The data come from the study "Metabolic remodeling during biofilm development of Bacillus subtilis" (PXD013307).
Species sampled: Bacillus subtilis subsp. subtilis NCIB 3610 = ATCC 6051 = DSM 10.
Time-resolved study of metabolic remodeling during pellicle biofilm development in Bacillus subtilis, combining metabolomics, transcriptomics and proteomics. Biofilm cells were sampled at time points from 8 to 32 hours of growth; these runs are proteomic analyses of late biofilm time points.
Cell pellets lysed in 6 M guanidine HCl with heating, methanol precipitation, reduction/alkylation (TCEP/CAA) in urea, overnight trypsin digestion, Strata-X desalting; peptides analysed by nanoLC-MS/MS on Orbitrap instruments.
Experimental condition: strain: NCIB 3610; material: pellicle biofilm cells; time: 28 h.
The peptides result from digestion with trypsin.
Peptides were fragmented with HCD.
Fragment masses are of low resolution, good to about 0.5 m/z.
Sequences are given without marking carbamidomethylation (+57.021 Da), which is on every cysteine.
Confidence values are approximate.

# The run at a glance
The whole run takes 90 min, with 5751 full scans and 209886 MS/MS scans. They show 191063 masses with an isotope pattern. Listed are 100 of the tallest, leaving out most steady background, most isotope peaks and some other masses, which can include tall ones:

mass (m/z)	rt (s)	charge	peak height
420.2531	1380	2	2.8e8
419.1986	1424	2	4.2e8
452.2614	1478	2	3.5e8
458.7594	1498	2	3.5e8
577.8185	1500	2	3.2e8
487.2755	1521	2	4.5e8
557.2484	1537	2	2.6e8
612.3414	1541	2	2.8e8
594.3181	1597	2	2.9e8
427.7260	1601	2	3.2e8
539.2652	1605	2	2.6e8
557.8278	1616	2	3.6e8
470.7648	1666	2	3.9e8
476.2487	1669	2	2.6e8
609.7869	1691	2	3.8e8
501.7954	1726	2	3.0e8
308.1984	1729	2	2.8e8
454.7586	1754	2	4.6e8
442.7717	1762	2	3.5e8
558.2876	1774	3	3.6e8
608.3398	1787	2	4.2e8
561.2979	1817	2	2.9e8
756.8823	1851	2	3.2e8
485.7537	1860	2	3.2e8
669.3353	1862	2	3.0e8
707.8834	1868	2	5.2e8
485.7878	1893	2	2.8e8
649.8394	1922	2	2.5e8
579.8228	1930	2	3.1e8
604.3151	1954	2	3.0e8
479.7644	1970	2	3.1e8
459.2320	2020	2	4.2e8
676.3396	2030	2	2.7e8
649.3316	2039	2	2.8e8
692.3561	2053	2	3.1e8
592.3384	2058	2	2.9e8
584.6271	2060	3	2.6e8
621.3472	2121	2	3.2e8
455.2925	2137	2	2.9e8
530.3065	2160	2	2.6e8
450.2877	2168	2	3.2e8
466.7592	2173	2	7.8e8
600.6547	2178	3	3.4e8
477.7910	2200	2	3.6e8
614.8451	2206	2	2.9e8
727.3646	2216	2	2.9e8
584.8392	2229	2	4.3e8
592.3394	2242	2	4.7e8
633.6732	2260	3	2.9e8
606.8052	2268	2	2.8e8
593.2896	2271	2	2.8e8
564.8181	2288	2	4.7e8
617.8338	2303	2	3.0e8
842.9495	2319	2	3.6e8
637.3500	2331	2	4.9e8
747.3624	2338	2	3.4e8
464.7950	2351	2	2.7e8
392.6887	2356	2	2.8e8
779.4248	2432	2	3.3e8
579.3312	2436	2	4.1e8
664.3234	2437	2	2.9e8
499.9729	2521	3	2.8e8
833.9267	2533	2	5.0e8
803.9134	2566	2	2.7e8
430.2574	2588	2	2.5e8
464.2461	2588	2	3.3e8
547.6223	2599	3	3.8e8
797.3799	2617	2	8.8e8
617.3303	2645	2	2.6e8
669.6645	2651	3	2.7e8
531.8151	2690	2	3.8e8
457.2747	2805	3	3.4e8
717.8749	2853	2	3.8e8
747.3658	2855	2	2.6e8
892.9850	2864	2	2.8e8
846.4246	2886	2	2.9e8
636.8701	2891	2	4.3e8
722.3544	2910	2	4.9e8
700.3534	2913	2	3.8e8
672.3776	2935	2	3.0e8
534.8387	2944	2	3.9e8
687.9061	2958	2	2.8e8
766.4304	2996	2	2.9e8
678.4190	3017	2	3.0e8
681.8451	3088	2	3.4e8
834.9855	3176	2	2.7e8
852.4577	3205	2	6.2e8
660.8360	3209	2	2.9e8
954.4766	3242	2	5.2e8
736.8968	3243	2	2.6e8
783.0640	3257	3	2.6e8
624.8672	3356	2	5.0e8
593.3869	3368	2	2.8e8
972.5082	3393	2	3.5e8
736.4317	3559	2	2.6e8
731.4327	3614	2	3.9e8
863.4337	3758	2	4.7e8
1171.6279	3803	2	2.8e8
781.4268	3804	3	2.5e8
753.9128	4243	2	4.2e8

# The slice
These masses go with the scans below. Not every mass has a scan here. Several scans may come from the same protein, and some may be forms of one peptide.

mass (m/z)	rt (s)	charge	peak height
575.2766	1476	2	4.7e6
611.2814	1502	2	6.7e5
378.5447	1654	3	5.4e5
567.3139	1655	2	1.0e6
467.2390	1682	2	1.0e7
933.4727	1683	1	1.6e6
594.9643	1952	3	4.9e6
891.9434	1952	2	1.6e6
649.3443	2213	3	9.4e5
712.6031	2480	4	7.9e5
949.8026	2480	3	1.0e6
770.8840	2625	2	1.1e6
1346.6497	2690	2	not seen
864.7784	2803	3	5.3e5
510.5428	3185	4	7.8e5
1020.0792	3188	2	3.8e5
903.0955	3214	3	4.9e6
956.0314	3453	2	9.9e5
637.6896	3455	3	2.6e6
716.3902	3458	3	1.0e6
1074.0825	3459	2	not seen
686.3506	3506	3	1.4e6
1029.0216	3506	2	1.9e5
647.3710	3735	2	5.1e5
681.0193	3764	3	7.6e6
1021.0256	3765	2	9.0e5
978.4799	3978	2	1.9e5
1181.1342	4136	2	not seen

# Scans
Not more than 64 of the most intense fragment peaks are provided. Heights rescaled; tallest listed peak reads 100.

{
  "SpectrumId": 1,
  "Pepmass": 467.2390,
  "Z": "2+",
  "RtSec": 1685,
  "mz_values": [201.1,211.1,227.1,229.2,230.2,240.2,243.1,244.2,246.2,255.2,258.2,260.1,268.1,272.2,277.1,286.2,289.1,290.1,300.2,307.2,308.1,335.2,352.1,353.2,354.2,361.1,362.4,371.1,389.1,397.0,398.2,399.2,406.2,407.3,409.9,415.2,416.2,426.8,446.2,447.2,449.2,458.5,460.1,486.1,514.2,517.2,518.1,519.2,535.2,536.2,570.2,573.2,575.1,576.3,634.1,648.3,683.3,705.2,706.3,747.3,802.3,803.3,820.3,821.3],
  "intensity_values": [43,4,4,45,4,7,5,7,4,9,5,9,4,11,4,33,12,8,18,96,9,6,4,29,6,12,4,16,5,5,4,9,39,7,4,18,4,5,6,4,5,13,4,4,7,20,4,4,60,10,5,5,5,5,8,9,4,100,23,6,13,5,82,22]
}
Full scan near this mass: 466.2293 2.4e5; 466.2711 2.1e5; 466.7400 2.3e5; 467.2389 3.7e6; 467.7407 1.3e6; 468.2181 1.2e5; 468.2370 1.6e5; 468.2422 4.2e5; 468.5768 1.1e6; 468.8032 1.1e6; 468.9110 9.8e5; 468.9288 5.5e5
Rank 1: LDGIEVCK, probability 0.99
Source protein: Alkaline phosphatase synthesis transcriptional regulatory protein PhoP (phoP, P13792)
Peak annotations: 705.2 = y6+; 307.2 = y2+; 820.3 = y7+; 535.2 = y4+; 229.2 = b2+; 201.1 = a2+; 406.2 = y3+; 286.2 = b3+; 353.2 = y6++; 706.3 = y6+ M+1; 821.3 = y7+ M+1; 517.2 = y4-H2O+; 458.5 = prec-H2O++; 802.3 = y7-H2O+; 289.1 = y2-H2O+; 536.2 = y4+ M+1; 399.2 = b4+; 648.3 = y5+; 407.3 = y3+ M+1; 258.2 = a3+; 389.1 = y3-NH3+; 211.1 = b2-H2O+

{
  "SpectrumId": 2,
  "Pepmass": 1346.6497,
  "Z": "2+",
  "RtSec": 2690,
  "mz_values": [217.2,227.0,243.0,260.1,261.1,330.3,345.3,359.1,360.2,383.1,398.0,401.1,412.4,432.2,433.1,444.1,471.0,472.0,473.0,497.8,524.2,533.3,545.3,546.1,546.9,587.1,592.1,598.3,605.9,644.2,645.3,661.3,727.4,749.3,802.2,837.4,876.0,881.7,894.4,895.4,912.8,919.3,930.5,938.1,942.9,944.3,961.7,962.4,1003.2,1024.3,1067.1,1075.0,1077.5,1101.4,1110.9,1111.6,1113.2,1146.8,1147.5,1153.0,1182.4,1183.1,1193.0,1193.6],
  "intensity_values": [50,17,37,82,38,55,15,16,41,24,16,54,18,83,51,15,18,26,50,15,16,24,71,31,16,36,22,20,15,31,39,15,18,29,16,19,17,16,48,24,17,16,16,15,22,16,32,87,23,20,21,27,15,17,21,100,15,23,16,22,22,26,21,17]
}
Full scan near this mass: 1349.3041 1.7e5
Rank 1: SEIAAPSSEMKNDEMEGQIVIGDLK isolated at M+1, probability 0.80; SEIAAPSSEMKN[Deamidated]DEMEGQIVIGDLK, probability 0.10
The 1 Da shift has two readings: isotope or deamidation.
Source protein: Alkaline phosphatase synthesis transcriptional regulatory protein PhoP (phoP, P13792)
Peak annotations, assuming the first: 432.2 = y4+; 260.1 = y2+; 545.3 = y5+; 330.3 = b3+; 401.1 = b4+; 217.2 = b2+; 644.2 = y6+; 546.1 = y5+ M+1; 472.0 = b5+; 383.1 = b4-H2O+; 1003.2 = b10+; 444.1 = a5+

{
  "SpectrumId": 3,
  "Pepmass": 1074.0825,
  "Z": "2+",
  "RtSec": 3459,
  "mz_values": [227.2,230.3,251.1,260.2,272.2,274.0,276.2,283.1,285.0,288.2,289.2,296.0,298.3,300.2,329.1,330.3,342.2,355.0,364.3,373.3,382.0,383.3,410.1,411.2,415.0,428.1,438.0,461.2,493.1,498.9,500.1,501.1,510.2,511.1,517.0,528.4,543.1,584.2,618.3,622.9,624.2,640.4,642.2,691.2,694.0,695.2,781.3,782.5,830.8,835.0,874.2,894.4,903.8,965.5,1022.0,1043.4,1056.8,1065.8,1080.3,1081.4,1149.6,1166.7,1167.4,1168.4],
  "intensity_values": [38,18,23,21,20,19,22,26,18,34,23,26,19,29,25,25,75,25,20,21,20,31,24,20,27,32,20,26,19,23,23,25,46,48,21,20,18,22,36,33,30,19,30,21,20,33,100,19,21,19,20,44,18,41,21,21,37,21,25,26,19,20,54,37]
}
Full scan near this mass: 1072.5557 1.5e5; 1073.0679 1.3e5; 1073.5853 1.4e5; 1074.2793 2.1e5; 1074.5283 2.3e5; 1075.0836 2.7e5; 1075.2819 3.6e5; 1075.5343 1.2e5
Rank 1: LLDFYNSQNTNTLLHLLK, probability 0.90
Source protein: Uncharacterized HTH-type transcriptional regulator YdfL (ydfL, P96690)
Peak annotations: 342.2 = b3+; 510.2 = y4+; 227.2 = b2+; 461.2 = a4+; 260.2 = y2+; 373.3 = y3+; 1166.7 = y10+; 1149.6 = y10-NH3+

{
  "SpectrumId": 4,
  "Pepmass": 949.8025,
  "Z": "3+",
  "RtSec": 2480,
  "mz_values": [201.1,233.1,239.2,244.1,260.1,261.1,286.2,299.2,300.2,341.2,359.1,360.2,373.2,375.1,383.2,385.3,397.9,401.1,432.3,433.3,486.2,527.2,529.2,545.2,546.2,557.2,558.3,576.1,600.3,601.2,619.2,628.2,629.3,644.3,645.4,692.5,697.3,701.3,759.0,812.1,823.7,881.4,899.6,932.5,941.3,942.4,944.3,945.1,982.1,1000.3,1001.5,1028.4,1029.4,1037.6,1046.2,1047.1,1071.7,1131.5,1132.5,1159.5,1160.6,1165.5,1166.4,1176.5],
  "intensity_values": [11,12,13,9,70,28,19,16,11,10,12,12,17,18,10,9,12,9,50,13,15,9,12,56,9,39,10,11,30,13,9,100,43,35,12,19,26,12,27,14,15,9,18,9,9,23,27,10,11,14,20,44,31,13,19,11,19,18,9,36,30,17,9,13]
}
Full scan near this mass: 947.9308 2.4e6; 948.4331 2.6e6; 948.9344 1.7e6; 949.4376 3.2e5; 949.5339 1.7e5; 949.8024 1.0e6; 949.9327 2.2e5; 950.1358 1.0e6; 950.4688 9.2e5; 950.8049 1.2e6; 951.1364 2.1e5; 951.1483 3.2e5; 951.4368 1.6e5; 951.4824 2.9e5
Rank 1: RSEIAAPSSEMKNDEMEGQIVIGDLK, probability 0.99
Source protein: Alkaline phosphatase synthesis transcriptional regulatory protein PhoP (phoP, P13792)
Peak annotations: 628.2 = b6+; 260.1 = y2+; 545.2 = y5+; 432.3 = y4+; 1028.4 = b10+; 629.3 = b6+ M+1; 557.2 = b5+; 1159.5 = b11+; 644.3 = y6+; 1029.4 = b10+ M+1; 600.3 = a6+; 1160.6 = b11+ M+1; 759.0 = b14++; 942.4 = y9+; 1046.2 = b19++; 375.1 = y3+; 1131.5 = a11+; 373.2 = b3+; 486.2 = b4+; 433.3 = y4+ M+1; 645.4 = y6+ M+1; 701.3 = b13++; 529.2 = a5+; 982.1 = b18++; 558.3 = b5+ M+1; 546.2 = y5+ M+1; 244.1 = b2+; 527.2 = y5-H2O+

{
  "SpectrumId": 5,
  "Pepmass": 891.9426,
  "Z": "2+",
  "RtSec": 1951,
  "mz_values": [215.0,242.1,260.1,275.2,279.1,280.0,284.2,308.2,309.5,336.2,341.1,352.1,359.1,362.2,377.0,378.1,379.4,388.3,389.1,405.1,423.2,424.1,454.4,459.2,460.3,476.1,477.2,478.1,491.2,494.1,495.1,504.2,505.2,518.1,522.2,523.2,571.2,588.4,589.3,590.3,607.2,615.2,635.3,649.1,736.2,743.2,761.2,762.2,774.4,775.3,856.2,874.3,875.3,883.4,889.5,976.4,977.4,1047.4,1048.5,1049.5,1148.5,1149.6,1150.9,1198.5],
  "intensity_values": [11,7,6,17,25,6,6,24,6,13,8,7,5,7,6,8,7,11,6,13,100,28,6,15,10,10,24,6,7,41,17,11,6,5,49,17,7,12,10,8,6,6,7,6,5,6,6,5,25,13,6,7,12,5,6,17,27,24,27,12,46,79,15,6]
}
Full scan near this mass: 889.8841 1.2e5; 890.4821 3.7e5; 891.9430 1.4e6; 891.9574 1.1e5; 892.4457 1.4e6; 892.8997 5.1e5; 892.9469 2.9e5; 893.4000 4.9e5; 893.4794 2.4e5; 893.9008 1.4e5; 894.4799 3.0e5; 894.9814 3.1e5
Rank 1: SGYDVITASDGEEALKK, probability 0.99
Source protein: Alkaline phosphatase synthesis transcriptional regulatory protein PhoP (phoP, P13792)
Peak annotations: 423.2 = b4+; 522.2 = b5+; 1148.5 = y11+; 424.1 = b4+ M+1; 1048.5 = b11-H2O+; 774.4 = y7+; 1047.4 = y10+; 308.2 = b3+; 275.2 = y2+; 523.2 = b5+ M+1; 976.4 = y9+; 459.2 = y4+; 405.1 = b4-H2O+; 775.3 = y7+ M+1; 588.4 = y5+; 1049.5 = b11-H2O+ M+1; 388.3 = y3+; 504.2 = b5-H2O+; 635.3 = b6+; 889.5 = y8+; 736.2 = b7+

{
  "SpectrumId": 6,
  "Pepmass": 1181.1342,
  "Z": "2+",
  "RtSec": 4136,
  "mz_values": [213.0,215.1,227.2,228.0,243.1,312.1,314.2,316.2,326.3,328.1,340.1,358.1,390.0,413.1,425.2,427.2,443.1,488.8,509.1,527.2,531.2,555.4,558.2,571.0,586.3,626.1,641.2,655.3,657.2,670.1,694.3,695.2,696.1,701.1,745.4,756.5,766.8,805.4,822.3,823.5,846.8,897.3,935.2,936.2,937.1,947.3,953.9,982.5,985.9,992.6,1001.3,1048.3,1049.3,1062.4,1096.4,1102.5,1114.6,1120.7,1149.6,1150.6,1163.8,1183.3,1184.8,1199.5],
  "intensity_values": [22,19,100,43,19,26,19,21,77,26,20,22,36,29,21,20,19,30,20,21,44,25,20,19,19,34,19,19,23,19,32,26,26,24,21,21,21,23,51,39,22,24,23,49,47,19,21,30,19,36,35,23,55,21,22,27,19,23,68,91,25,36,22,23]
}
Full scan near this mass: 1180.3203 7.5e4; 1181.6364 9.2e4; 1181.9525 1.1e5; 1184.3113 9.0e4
Rank 1: ILVVDDEESIVTLLQYNLER, probability 0.99
Source protein: Alkaline phosphatase synthesis transcriptional regulatory protein PhoP (phoP, P13792)
Peak annotations: 227.2 = b2+; 326.3 = b3+; 1149.6 = y9+; 822.3 = y6+; 531.2 = y4+; 694.3 = y5+; 982.5 = b9-H2O+; 425.2 = b4+; 655.3 = b6+

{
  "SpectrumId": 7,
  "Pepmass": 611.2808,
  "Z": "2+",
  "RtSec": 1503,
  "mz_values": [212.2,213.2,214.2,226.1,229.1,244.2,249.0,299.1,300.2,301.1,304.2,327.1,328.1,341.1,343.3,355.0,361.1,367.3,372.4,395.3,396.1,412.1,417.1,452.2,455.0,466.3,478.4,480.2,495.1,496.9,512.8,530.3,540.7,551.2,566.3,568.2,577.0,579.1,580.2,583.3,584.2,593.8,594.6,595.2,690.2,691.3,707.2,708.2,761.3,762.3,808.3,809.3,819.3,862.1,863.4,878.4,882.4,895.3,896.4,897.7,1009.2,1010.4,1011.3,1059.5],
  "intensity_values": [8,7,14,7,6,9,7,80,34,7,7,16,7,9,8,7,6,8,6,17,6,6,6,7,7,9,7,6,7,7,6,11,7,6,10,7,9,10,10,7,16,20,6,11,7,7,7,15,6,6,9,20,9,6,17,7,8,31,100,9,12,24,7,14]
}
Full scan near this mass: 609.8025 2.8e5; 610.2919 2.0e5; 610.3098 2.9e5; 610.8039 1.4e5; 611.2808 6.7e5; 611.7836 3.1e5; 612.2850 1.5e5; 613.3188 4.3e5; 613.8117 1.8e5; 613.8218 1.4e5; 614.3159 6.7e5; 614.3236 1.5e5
Rank 1: YYSTQQFER, probability 0.99
Source protein: Uncharacterized HTH-type transcriptional regulator YdfL (ydfL, P96690)
Peak annotations: 299.1 = a2+; 895.3 = y7+; 327.1 = b2+; 579.1 = y4+; 808.3 = y6+; 707.2 = y5+; 878.4 = y7-NH3+; 690.2 = y5-NH3+; 304.2 = y2+

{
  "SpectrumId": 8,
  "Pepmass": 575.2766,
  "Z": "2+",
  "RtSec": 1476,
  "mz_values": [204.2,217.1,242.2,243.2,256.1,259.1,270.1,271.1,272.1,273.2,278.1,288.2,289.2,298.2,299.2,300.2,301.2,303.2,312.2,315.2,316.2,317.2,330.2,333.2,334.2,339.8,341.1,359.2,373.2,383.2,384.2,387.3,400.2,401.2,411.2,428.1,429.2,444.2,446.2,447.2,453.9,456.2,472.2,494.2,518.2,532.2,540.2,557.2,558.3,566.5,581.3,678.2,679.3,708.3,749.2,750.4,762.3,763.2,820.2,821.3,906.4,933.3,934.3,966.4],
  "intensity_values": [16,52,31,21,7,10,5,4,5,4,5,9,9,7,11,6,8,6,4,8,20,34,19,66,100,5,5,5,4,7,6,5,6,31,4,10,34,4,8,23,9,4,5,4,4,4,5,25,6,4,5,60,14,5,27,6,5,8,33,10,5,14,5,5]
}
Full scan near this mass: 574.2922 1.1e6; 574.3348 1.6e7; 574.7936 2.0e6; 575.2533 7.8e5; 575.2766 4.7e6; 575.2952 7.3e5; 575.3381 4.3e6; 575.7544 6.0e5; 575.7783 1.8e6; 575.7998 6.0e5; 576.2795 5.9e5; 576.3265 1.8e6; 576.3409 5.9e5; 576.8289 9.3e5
Rank 1: SEIAAPSSEMK, probability 0.99
Source protein: Alkaline phosphatase synthesis transcriptional regulatory protein PhoP (phoP, P13792)
Peak annotations: 678.2 = y6+; 217.1 = b2+; 820.2 = y8+; 401.2 = b4+; 749.2 = y7+; 330.2 = b3+; 679.3 = y6+ M+1; 933.3 = y9+; 821.3 = y8+ M+1; 383.2 = b4-H2O+; 750.4 = y7+ M+1; 278.1 = y2+; 339.8 = y6++; 934.3 = y9+ M+1; 581.3 = y5+; 472.2 = b5+; 494.2 = y4+; 373.2 = a4+; 444.2 = a5+; 312.2 = b3-H2O+

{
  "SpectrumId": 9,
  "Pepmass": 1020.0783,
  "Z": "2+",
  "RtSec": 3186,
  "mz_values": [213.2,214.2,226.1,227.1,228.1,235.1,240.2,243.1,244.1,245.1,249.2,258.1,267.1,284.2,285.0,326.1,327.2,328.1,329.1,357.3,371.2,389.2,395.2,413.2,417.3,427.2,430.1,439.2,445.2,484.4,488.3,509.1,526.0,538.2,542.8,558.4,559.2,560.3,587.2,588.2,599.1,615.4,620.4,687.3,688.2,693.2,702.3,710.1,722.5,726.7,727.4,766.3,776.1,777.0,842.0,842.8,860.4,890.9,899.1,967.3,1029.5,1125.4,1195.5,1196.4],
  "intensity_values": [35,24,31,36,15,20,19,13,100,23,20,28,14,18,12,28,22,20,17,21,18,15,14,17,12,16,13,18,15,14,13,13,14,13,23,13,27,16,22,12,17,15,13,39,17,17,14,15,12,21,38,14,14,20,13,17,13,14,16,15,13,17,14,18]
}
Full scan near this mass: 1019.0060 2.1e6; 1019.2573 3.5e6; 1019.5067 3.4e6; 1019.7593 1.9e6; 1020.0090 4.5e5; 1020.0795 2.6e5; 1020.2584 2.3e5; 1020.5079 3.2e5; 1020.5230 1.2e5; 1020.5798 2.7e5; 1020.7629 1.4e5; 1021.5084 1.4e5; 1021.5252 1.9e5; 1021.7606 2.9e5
Rank 1: KAETEKPDLIVLDVMLPK, probability 0.99
Source protein: Alkaline phosphatase synthesis transcriptional regulatory protein PhoP (phoP, P13792)
Peak annotations: 244.1 = y2+; 687.3 = b6+; 227.1 = y2-NH3+; 226.1 = y2-H2O+; 559.2 = b5+; 587.2 = y5+; 357.3 = y3+; 329.1 = b3+; 413.2 = b4-NH3+; 688.2 = b6+ M+1; 702.3 = y6+; 488.3 = y4+; 430.1 = b4+

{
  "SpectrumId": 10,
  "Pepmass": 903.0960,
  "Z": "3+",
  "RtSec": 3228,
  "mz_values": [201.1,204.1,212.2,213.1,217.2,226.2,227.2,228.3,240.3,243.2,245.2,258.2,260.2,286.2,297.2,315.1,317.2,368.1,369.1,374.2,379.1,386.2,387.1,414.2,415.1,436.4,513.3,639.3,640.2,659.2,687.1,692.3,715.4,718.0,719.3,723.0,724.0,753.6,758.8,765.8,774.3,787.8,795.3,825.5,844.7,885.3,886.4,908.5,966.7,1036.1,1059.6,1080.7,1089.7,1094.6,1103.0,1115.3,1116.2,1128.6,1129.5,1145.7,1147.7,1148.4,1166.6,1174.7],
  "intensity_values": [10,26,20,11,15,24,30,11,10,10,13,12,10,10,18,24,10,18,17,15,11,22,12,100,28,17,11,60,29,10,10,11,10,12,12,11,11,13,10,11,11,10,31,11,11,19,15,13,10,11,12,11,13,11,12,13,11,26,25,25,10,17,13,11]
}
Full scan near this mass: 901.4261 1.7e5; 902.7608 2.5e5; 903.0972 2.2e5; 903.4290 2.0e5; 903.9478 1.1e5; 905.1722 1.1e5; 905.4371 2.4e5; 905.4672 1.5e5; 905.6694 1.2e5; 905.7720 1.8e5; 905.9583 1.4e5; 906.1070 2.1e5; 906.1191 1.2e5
Rank 1: SEIAAPSSEM[Oxidation]KNDEMEGQIVIGDLK, probability 0.35; SEIAAPSSEMKNDEM[Oxidation]EGQIVIGDLK, probability 0.10
Same sequence; the site is what is uncertain.
Source protein: Alkaline phosphatase synthesis transcriptional regulatory protein PhoP (phoP, P13792), if the peptide is right
Peak annotations, assuming the first: 414.2 = y4-H2O+; 415.1 = y4-H2O+ M+1; 217.2 = b2+; 753.6 = b14++; 724.0 = y13++; 260.2 = y2+; 243.2 = y2-NH3+; 1147.7 = b11+

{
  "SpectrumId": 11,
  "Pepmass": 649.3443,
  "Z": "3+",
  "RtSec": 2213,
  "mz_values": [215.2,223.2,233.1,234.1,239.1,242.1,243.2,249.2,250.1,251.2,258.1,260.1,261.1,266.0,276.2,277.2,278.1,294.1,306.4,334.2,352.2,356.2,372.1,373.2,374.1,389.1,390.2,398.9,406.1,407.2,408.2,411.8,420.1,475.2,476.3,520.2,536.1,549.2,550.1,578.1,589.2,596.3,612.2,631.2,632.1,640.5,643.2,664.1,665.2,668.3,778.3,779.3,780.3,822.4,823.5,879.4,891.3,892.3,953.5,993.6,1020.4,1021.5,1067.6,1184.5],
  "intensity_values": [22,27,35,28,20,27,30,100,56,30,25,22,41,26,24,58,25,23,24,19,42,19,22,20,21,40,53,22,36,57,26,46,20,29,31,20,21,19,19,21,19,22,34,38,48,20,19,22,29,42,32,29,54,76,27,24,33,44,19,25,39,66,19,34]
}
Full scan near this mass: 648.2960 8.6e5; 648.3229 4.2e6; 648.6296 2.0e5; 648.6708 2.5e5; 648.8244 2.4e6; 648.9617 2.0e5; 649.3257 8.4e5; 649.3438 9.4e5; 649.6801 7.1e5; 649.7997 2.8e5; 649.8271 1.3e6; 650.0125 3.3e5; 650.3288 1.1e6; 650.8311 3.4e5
Rank 1: ITHIEDAVNMPLHQISK, probability 0.99
Source protein: Uncharacterized HTH-type transcriptional regulator YdfL (ydfL, P96690)
Peak annotations: 822.4 = y7+; 780.3 = b7+; 411.8 = y7++; 352.2 = b3+; 233.1 = b4++; 612.2 = y5+; 475.2 = y4+; 823.5 = y7+ M+1; 993.6 = b9+; 879.4 = b8+; 215.2 = b2+; 578.1 = y15+++; 1067.6 = y9+; 953.5 = y8+

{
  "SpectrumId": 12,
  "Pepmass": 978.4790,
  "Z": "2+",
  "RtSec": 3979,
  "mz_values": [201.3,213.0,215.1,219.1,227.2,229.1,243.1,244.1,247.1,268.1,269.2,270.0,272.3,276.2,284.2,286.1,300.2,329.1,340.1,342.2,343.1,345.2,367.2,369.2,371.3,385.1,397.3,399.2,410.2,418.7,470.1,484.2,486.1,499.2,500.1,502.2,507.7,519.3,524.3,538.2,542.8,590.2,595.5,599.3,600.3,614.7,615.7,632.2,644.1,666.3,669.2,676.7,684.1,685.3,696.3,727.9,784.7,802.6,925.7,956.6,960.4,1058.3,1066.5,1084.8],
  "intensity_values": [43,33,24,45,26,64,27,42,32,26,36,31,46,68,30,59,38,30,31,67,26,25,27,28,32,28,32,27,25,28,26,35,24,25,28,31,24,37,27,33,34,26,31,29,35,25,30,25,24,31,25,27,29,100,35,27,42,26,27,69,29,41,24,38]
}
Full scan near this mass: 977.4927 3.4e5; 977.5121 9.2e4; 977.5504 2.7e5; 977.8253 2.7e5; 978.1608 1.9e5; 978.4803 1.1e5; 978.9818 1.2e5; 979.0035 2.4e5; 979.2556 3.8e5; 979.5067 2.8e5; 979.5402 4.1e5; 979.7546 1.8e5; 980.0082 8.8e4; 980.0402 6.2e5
Rank 1: DLLLSAVWNYDFAGDTR, probability 0.90
Source protein: Alkaline phosphatase synthesis transcriptional regulatory protein PhoP (phoP, P13792)
Peak annotations: 276.2 = y2+; 342.2 = b3+; 229.1 = b2+; 1058.3 = y9+; 519.3 = y5+; 666.3 = y6+; 524.3 = b5-H2O+

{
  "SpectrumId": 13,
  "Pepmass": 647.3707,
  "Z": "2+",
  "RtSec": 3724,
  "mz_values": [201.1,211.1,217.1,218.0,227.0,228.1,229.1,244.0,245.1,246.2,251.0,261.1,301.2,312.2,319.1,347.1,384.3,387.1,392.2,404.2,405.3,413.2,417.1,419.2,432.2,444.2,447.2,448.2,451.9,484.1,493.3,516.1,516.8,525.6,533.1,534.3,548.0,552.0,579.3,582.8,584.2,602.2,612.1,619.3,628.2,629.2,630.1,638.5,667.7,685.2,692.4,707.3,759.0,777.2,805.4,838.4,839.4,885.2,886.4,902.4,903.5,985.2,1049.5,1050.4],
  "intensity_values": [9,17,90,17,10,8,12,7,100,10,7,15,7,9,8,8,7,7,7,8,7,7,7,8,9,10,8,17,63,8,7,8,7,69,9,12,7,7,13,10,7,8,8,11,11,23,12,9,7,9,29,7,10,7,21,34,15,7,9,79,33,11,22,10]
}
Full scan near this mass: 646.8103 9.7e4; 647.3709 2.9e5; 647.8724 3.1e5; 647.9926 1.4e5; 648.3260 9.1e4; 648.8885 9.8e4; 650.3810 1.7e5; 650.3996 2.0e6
Rank 1: LMFPILM[Oxidation]LTAK, probability 0.99
Source protein: Alkaline phosphatase synthesis transcriptional regulatory protein PhoP (phoP, P13792)
Peak annotations: 245.1 = b2+; 217.1 = a2+; 902.4 = y8+; 525.6 = y9++; 451.9 = y8++; 903.5 = y8+ M+1; 692.4 = y6+; 1049.5 = y9+; 805.4 = y7+; 579.3 = y5+; 1050.4 = y9+ M+1; 227.0 = b2-H2O+; 638.5 = prec-H2O++; 201.1 = y2-NH3+; 432.2 = y4+; 319.1 = y3+; 602.2 = b5+; 392.2 = b3+; 301.2 = y3-H2O+; 584.2 = b5-H2O+

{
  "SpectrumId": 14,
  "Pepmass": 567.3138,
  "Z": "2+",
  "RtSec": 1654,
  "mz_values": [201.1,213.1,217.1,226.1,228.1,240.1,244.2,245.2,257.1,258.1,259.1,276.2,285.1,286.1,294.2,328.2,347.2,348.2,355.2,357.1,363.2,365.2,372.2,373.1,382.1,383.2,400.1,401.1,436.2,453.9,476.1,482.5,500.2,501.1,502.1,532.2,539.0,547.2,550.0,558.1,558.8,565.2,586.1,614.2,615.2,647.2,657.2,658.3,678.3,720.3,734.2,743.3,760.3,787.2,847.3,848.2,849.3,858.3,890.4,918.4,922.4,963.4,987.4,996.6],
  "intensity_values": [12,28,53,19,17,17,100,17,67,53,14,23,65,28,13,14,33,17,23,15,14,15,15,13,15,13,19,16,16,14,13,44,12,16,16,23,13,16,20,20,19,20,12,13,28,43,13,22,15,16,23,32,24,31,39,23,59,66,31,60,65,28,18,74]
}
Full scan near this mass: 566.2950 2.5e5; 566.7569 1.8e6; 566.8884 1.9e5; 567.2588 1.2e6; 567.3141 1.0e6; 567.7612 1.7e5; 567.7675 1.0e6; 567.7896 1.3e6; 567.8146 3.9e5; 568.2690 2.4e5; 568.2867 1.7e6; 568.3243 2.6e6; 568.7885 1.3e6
Rank 1: GLGYKLEEPK, probability 0.99
Source protein: Alkaline phosphatase synthesis transcriptional regulatory protein PhoP (phoP, P13792)
Peak annotations: 244.2 = y2+; 482.5 = y8++; 743.3 = y6+; 890.4 = b8+; 615.2 = y5+; 963.4 = y8+; 355.2 = y3-H2O+; 558.1 = prec-H2O++; 226.1 = y2-H2O+; 987.4 = b9+; 228.1 = b3+; 502.1 = y4+; 501.1 = b5-H2O+; 372.2 = y6++ or b7-H2O++; 453.9 = y7++; 373.1 = y3+ or b4-H2O+

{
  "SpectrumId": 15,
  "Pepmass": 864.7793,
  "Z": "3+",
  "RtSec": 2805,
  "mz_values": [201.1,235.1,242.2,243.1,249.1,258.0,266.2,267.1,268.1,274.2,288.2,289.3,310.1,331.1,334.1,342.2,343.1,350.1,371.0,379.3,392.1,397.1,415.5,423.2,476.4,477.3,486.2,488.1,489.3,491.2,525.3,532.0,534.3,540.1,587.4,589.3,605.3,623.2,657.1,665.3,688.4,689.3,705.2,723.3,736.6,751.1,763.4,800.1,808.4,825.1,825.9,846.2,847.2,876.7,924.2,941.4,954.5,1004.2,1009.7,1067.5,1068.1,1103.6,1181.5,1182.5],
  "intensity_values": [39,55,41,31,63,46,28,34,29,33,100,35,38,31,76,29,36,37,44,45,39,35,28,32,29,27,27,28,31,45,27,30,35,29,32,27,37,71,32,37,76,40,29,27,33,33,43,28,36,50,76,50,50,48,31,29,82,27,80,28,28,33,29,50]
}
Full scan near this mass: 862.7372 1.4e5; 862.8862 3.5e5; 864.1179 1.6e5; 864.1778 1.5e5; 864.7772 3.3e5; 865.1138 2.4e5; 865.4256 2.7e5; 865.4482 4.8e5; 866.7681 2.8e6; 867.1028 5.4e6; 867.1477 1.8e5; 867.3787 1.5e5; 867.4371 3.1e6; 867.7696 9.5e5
Rank 1: VAYLQHEYVLGHDIEHSLAELR, probability 0.99
Source protein: Uncharacterized HTH-type transcriptional regulator YdfL (ydfL, P96690)
Peak annotations: 288.2 = y2+; 954.5 = y8+; 1009.7 = y17++; 334.1 = b3+; 688.4 = y6+; 1182.5 = y10+; 876.7 = y15++; 763.4 = b13++; 689.3 = y6+ M+1; 1103.6 = b9+; 941.4 = y16++; 488.1 = y4+; 1067.5 = y9+

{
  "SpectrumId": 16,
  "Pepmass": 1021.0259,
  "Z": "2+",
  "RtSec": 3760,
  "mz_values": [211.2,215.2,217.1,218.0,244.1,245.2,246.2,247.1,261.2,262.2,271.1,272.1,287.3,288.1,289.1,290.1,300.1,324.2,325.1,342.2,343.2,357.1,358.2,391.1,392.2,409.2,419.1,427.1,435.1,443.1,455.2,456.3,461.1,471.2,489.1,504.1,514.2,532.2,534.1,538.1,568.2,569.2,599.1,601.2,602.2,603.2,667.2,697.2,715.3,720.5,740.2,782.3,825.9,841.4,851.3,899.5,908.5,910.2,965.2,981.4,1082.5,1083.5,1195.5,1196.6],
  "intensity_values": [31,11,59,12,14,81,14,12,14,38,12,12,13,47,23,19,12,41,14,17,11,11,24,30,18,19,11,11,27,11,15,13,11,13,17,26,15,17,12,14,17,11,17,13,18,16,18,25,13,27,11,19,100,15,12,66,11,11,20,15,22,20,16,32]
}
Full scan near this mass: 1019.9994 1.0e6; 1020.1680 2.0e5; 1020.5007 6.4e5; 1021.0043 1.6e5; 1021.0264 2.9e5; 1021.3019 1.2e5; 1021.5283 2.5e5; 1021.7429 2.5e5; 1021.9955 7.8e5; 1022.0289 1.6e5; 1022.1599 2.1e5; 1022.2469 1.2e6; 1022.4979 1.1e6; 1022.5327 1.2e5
Rank 1: LMFPILMLTAKDEEFDK, probability 0.99
Source protein: Alkaline phosphatase synthesis transcriptional regulatory protein PhoP (phoP, P13792)
Peak annotations: 825.9 = y14++; 245.2 = b2+; 217.1 = a2+; 262.2 = y2+; 720.5 = y12++; 1082.5 = y9+; 782.3 = y6+; 409.2 = y3+; 667.2 = y5+; 489.1 = b4+; 1195.5 = y10+; 981.4 = y8+; 244.1 = y2-H2O+; 715.3 = b6+; 471.2 = b4-H2O+

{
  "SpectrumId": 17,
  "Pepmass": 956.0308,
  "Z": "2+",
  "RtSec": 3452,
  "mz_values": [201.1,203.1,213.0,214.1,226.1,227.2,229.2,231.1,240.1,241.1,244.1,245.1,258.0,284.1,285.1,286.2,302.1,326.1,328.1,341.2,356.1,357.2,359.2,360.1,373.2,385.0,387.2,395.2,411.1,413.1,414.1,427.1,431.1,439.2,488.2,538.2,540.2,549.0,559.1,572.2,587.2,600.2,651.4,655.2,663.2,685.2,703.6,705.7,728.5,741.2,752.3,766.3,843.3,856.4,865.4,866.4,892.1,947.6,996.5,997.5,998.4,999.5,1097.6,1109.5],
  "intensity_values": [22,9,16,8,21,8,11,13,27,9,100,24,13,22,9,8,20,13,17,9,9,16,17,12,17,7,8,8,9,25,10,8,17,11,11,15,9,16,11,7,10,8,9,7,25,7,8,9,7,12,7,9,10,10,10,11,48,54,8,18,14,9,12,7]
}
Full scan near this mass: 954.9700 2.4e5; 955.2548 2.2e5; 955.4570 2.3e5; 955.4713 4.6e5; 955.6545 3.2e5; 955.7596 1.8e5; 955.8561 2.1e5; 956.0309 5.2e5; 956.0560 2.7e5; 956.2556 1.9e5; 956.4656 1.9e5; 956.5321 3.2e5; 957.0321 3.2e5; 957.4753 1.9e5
Relative to scan 9, the neutral mass is about 128.10 Da lighter. Recurring here: scan 9's y2+, y3+, y4+ and y5+. Moved by the same mass: scan 9's b3+ to 201.1 (b2+ here), b4+ to 302.1 (b3+ here), b5+ to 431.1 (b4+ here), b6+ to 559.1 (b5+ here).
Rank 1: AETEKPDLIVLDVMLPK, probability 0.99
Source protein: Alkaline phosphatase synthesis transcriptional regulatory protein PhoP (phoP, P13792)
Peak annotations: 244.1 = y2+; 413.1 = b4-H2O+; 284.1 = b3-H2O+; 201.1 = b2+; 226.1 = y2-H2O+; 302.1 = b3+; 997.5 = b9+; 431.1 = b4+; 357.2 = y3+; 998.4 = b9+ M+1; 741.2 = y13++; 559.1 = b5+; 488.2 = y4+; 866.4 = b8-H2O+; 587.2 = y5+; 414.1 = b4-H2O+ M+1; 685.2 = y6-NH3+

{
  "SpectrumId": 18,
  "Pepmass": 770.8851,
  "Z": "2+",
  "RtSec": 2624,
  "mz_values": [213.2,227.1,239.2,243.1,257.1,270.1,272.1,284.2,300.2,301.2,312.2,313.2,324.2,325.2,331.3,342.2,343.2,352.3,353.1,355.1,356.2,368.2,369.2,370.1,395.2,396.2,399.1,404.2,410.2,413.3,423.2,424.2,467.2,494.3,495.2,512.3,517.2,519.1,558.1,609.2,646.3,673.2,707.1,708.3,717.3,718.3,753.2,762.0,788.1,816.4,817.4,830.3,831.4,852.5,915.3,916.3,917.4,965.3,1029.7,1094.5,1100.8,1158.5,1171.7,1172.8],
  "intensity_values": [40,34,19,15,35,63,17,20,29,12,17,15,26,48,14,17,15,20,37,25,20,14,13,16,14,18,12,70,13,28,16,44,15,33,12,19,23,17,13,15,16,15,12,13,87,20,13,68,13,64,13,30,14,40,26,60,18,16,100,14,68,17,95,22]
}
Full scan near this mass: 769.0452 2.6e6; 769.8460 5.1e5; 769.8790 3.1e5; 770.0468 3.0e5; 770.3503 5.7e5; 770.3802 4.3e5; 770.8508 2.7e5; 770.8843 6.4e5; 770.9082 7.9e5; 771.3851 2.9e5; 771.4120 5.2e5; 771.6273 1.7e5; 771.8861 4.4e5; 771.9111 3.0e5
Rank 1: VLGLELGADDYM[Oxidation]TK, probability 0.99
Source protein: Alkaline phosphatase synthesis transcriptional regulatory protein PhoP (phoP, P13792)
Peak annotations: 1029.7 = y9+; 762.0 = prec-H2O++; 270.1 = b3+; 916.3 = y8+; 213.2 = b2+; 494.3 = b5-H2O+; 355.1 = a4+; 512.3 = b5+; 917.4 = y8+ M+1; 1158.5 = y10+; 673.2 = y5+; 395.2 = y3+; 788.1 = y6+; 558.1 = y4+; 495.2 = b5-H2O+ M+1

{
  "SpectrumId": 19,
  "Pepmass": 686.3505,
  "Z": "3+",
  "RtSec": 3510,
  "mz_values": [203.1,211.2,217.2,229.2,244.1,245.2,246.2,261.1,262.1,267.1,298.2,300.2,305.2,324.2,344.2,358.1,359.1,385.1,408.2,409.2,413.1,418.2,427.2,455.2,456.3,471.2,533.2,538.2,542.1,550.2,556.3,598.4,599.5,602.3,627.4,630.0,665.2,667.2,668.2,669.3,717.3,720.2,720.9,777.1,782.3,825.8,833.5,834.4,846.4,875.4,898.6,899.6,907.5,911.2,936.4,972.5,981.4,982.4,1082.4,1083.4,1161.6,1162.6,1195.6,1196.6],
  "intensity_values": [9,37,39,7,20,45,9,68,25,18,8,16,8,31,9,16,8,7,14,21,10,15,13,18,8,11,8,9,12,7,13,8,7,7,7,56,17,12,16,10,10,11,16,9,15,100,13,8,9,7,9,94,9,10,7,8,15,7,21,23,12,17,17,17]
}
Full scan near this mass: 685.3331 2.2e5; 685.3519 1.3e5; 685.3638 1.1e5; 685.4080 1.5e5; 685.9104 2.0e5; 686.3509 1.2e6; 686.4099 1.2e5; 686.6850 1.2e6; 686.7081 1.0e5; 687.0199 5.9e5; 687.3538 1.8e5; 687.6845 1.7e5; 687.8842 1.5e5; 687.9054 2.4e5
Relative to scan 16, this peptide measures about 15.99 Da heavier. Recurring here: that scan's y2+, y3+, y5+, y6+, y8+, y9+, y10+ and y14++. Moved by the same mass: that scan's b2+ to 261.1.
Rank 1: LM[Oxidation]FPILMLTAKDEEFDK, probability 0.85; LMFPILM[Oxidation]LTAKDEEFDK, probability 0.15
Same sequence; the site is what is uncertain.
Source protein: Alkaline phosphatase synthesis transcriptional regulatory protein PhoP (phoP, P13792)
Peak annotations, assuming the first: 825.8 = y14++; 261.1 = b2+; 262.1 = y2+; 1082.4 = y9+; 409.2 = y3+; 1195.6 = y10+; 981.4 = y8+; 782.3 = y6+; 408.2 = b3+; 667.2 = y5+; 542.1 = y9++; 538.2 = y4+; 898.6 = b15++; 777.1 = y13++; 598.4 = y10++; 972.5 = y16++; 982.4 = y8+ M+1

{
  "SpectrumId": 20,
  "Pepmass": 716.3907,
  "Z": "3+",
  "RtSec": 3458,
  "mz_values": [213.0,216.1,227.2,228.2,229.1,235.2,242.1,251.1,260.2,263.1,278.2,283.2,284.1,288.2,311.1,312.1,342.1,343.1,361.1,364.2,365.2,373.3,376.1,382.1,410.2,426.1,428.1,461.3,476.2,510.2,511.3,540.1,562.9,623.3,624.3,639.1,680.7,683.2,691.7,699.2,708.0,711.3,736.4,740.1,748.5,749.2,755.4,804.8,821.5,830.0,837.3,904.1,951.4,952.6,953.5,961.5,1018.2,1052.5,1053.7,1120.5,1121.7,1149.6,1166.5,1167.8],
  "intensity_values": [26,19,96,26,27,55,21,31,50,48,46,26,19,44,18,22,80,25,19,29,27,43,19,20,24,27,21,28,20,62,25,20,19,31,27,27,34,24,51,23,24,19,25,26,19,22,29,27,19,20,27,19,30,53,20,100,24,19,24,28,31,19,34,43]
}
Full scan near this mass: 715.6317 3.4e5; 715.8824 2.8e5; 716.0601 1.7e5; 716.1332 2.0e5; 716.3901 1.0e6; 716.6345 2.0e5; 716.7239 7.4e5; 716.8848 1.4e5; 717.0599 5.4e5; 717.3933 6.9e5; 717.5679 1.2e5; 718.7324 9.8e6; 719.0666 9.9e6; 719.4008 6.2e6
The same neutral mass as scan 3, in a different charge state and at about the same time. Shared peaks include that scan's b2+, b3+, y2+, y3+, y4+ and y10+.
Rank 1: LLDFYNSQNTNTLLHLLK, probability 0.99
Source protein: Uncharacterized HTH-type transcriptional regulator YdfL (ydfL, P96690)
Peak annotations: 961.5 = y16++; 227.2 = b2+; 342.1 = b3+; 510.2 = y4+; 691.7 = y12++; 260.2 = y2+; 373.3 = y3+; 1166.5 = y10+; 623.3 = y5+; 951.4 = y8+; 461.3 = y12+++ or a4+; 837.3 = y7+; 511.3 = y4+ M+1; 736.4 = y6+; 312.1 = y5++; 749.2 = b6-NH3+; 242.1 = y2-H2O+; 476.2 = y8++; 830.0 = y14++; 748.5 = y13++; 1052.5 = y9+

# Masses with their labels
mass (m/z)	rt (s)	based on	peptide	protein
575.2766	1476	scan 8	SEIAAPSSEMK	phoP
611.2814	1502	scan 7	YYSTQQFER	ydfL
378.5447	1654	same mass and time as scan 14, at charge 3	GLGYKLEEPK	phoP
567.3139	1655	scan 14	GLGYKLEEPK	phoP
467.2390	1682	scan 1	LDGIEVCK	phoP
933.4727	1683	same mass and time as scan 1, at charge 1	LDGIEVCK	phoP
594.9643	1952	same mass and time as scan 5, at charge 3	SGYDVITASDGEEALKK	phoP
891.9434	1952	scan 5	SGYDVITASDGEEALKK	phoP
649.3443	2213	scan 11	ITHIEDAVNMPLHQISK	ydfL
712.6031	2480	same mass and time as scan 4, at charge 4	RSEIAAPSSEMKNDEMEGQIVIGDLK	phoP
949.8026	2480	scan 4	RSEIAAPSSEMKNDEMEGQIVIGDLK	phoP
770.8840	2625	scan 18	VLGLELGADDYM[Oxidation]TK	phoP
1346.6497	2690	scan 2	SEIAAPSSEMKNDEMEGQIVIGDLK isolated at M+1 (uncertain)	phoP
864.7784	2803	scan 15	VAYLQHEYVLGHDIEHSLAELR	ydfL
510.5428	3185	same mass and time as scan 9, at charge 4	KAETEKPDLIVLDVMLPK	phoP
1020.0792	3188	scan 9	KAETEKPDLIVLDVMLPK	phoP
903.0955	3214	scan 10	SEIAAPSSEM[Oxidation]KNDEMEGQIVIGDLK (only a guess)	phoP, if the peptide is right
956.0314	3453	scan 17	AETEKPDLIVLDVMLPK	phoP
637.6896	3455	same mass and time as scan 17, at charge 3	AETEKPDLIVLDVMLPK	phoP
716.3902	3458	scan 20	LLDFYNSQNTNTLLHLLK	ydfL
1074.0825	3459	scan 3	LLDFYNSQNTNTLLHLLK	ydfL
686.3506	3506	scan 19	LM[Oxidation]FPILMLTAKDEEFDK (site uncertain)	phoP
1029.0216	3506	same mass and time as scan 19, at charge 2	LM[Oxidation]FPILMLTAKDEEFDK (site uncertain)	phoP
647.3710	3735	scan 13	LMFPILM[Oxidation]LTAK	phoP
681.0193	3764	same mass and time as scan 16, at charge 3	LMFPILMLTAKDEEFDK	phoP
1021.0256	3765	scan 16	LMFPILMLTAKDEEFDK	phoP
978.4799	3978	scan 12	DLLLSAVWNYDFAGDTR	phoP
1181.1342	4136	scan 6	ILVVDDEESIVTLLQYNLER	phoP

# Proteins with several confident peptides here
- Scans 1, 2, 4, 5, 6, 8, 9, 12, 13, 14, 16, 17, 18 and 19: 13 peptides of Alkaline phosphatase synthesis transcriptional regulatory protein PhoP (phoP, P13792). These scans cover residues 5-66, 73-103, 120-145, 184-200 and 228-237 of its 240 residues. Scan 10 may belong here too.
- Scans 3, 7, 11, 15 and 20: 4 peptides of Uncharacterized HTH-type transcriptional regulator YdfL (ydfL, P96690). These scans cover residues 43-51, 68-85, 109-125 and 133-154 of its 270 residues.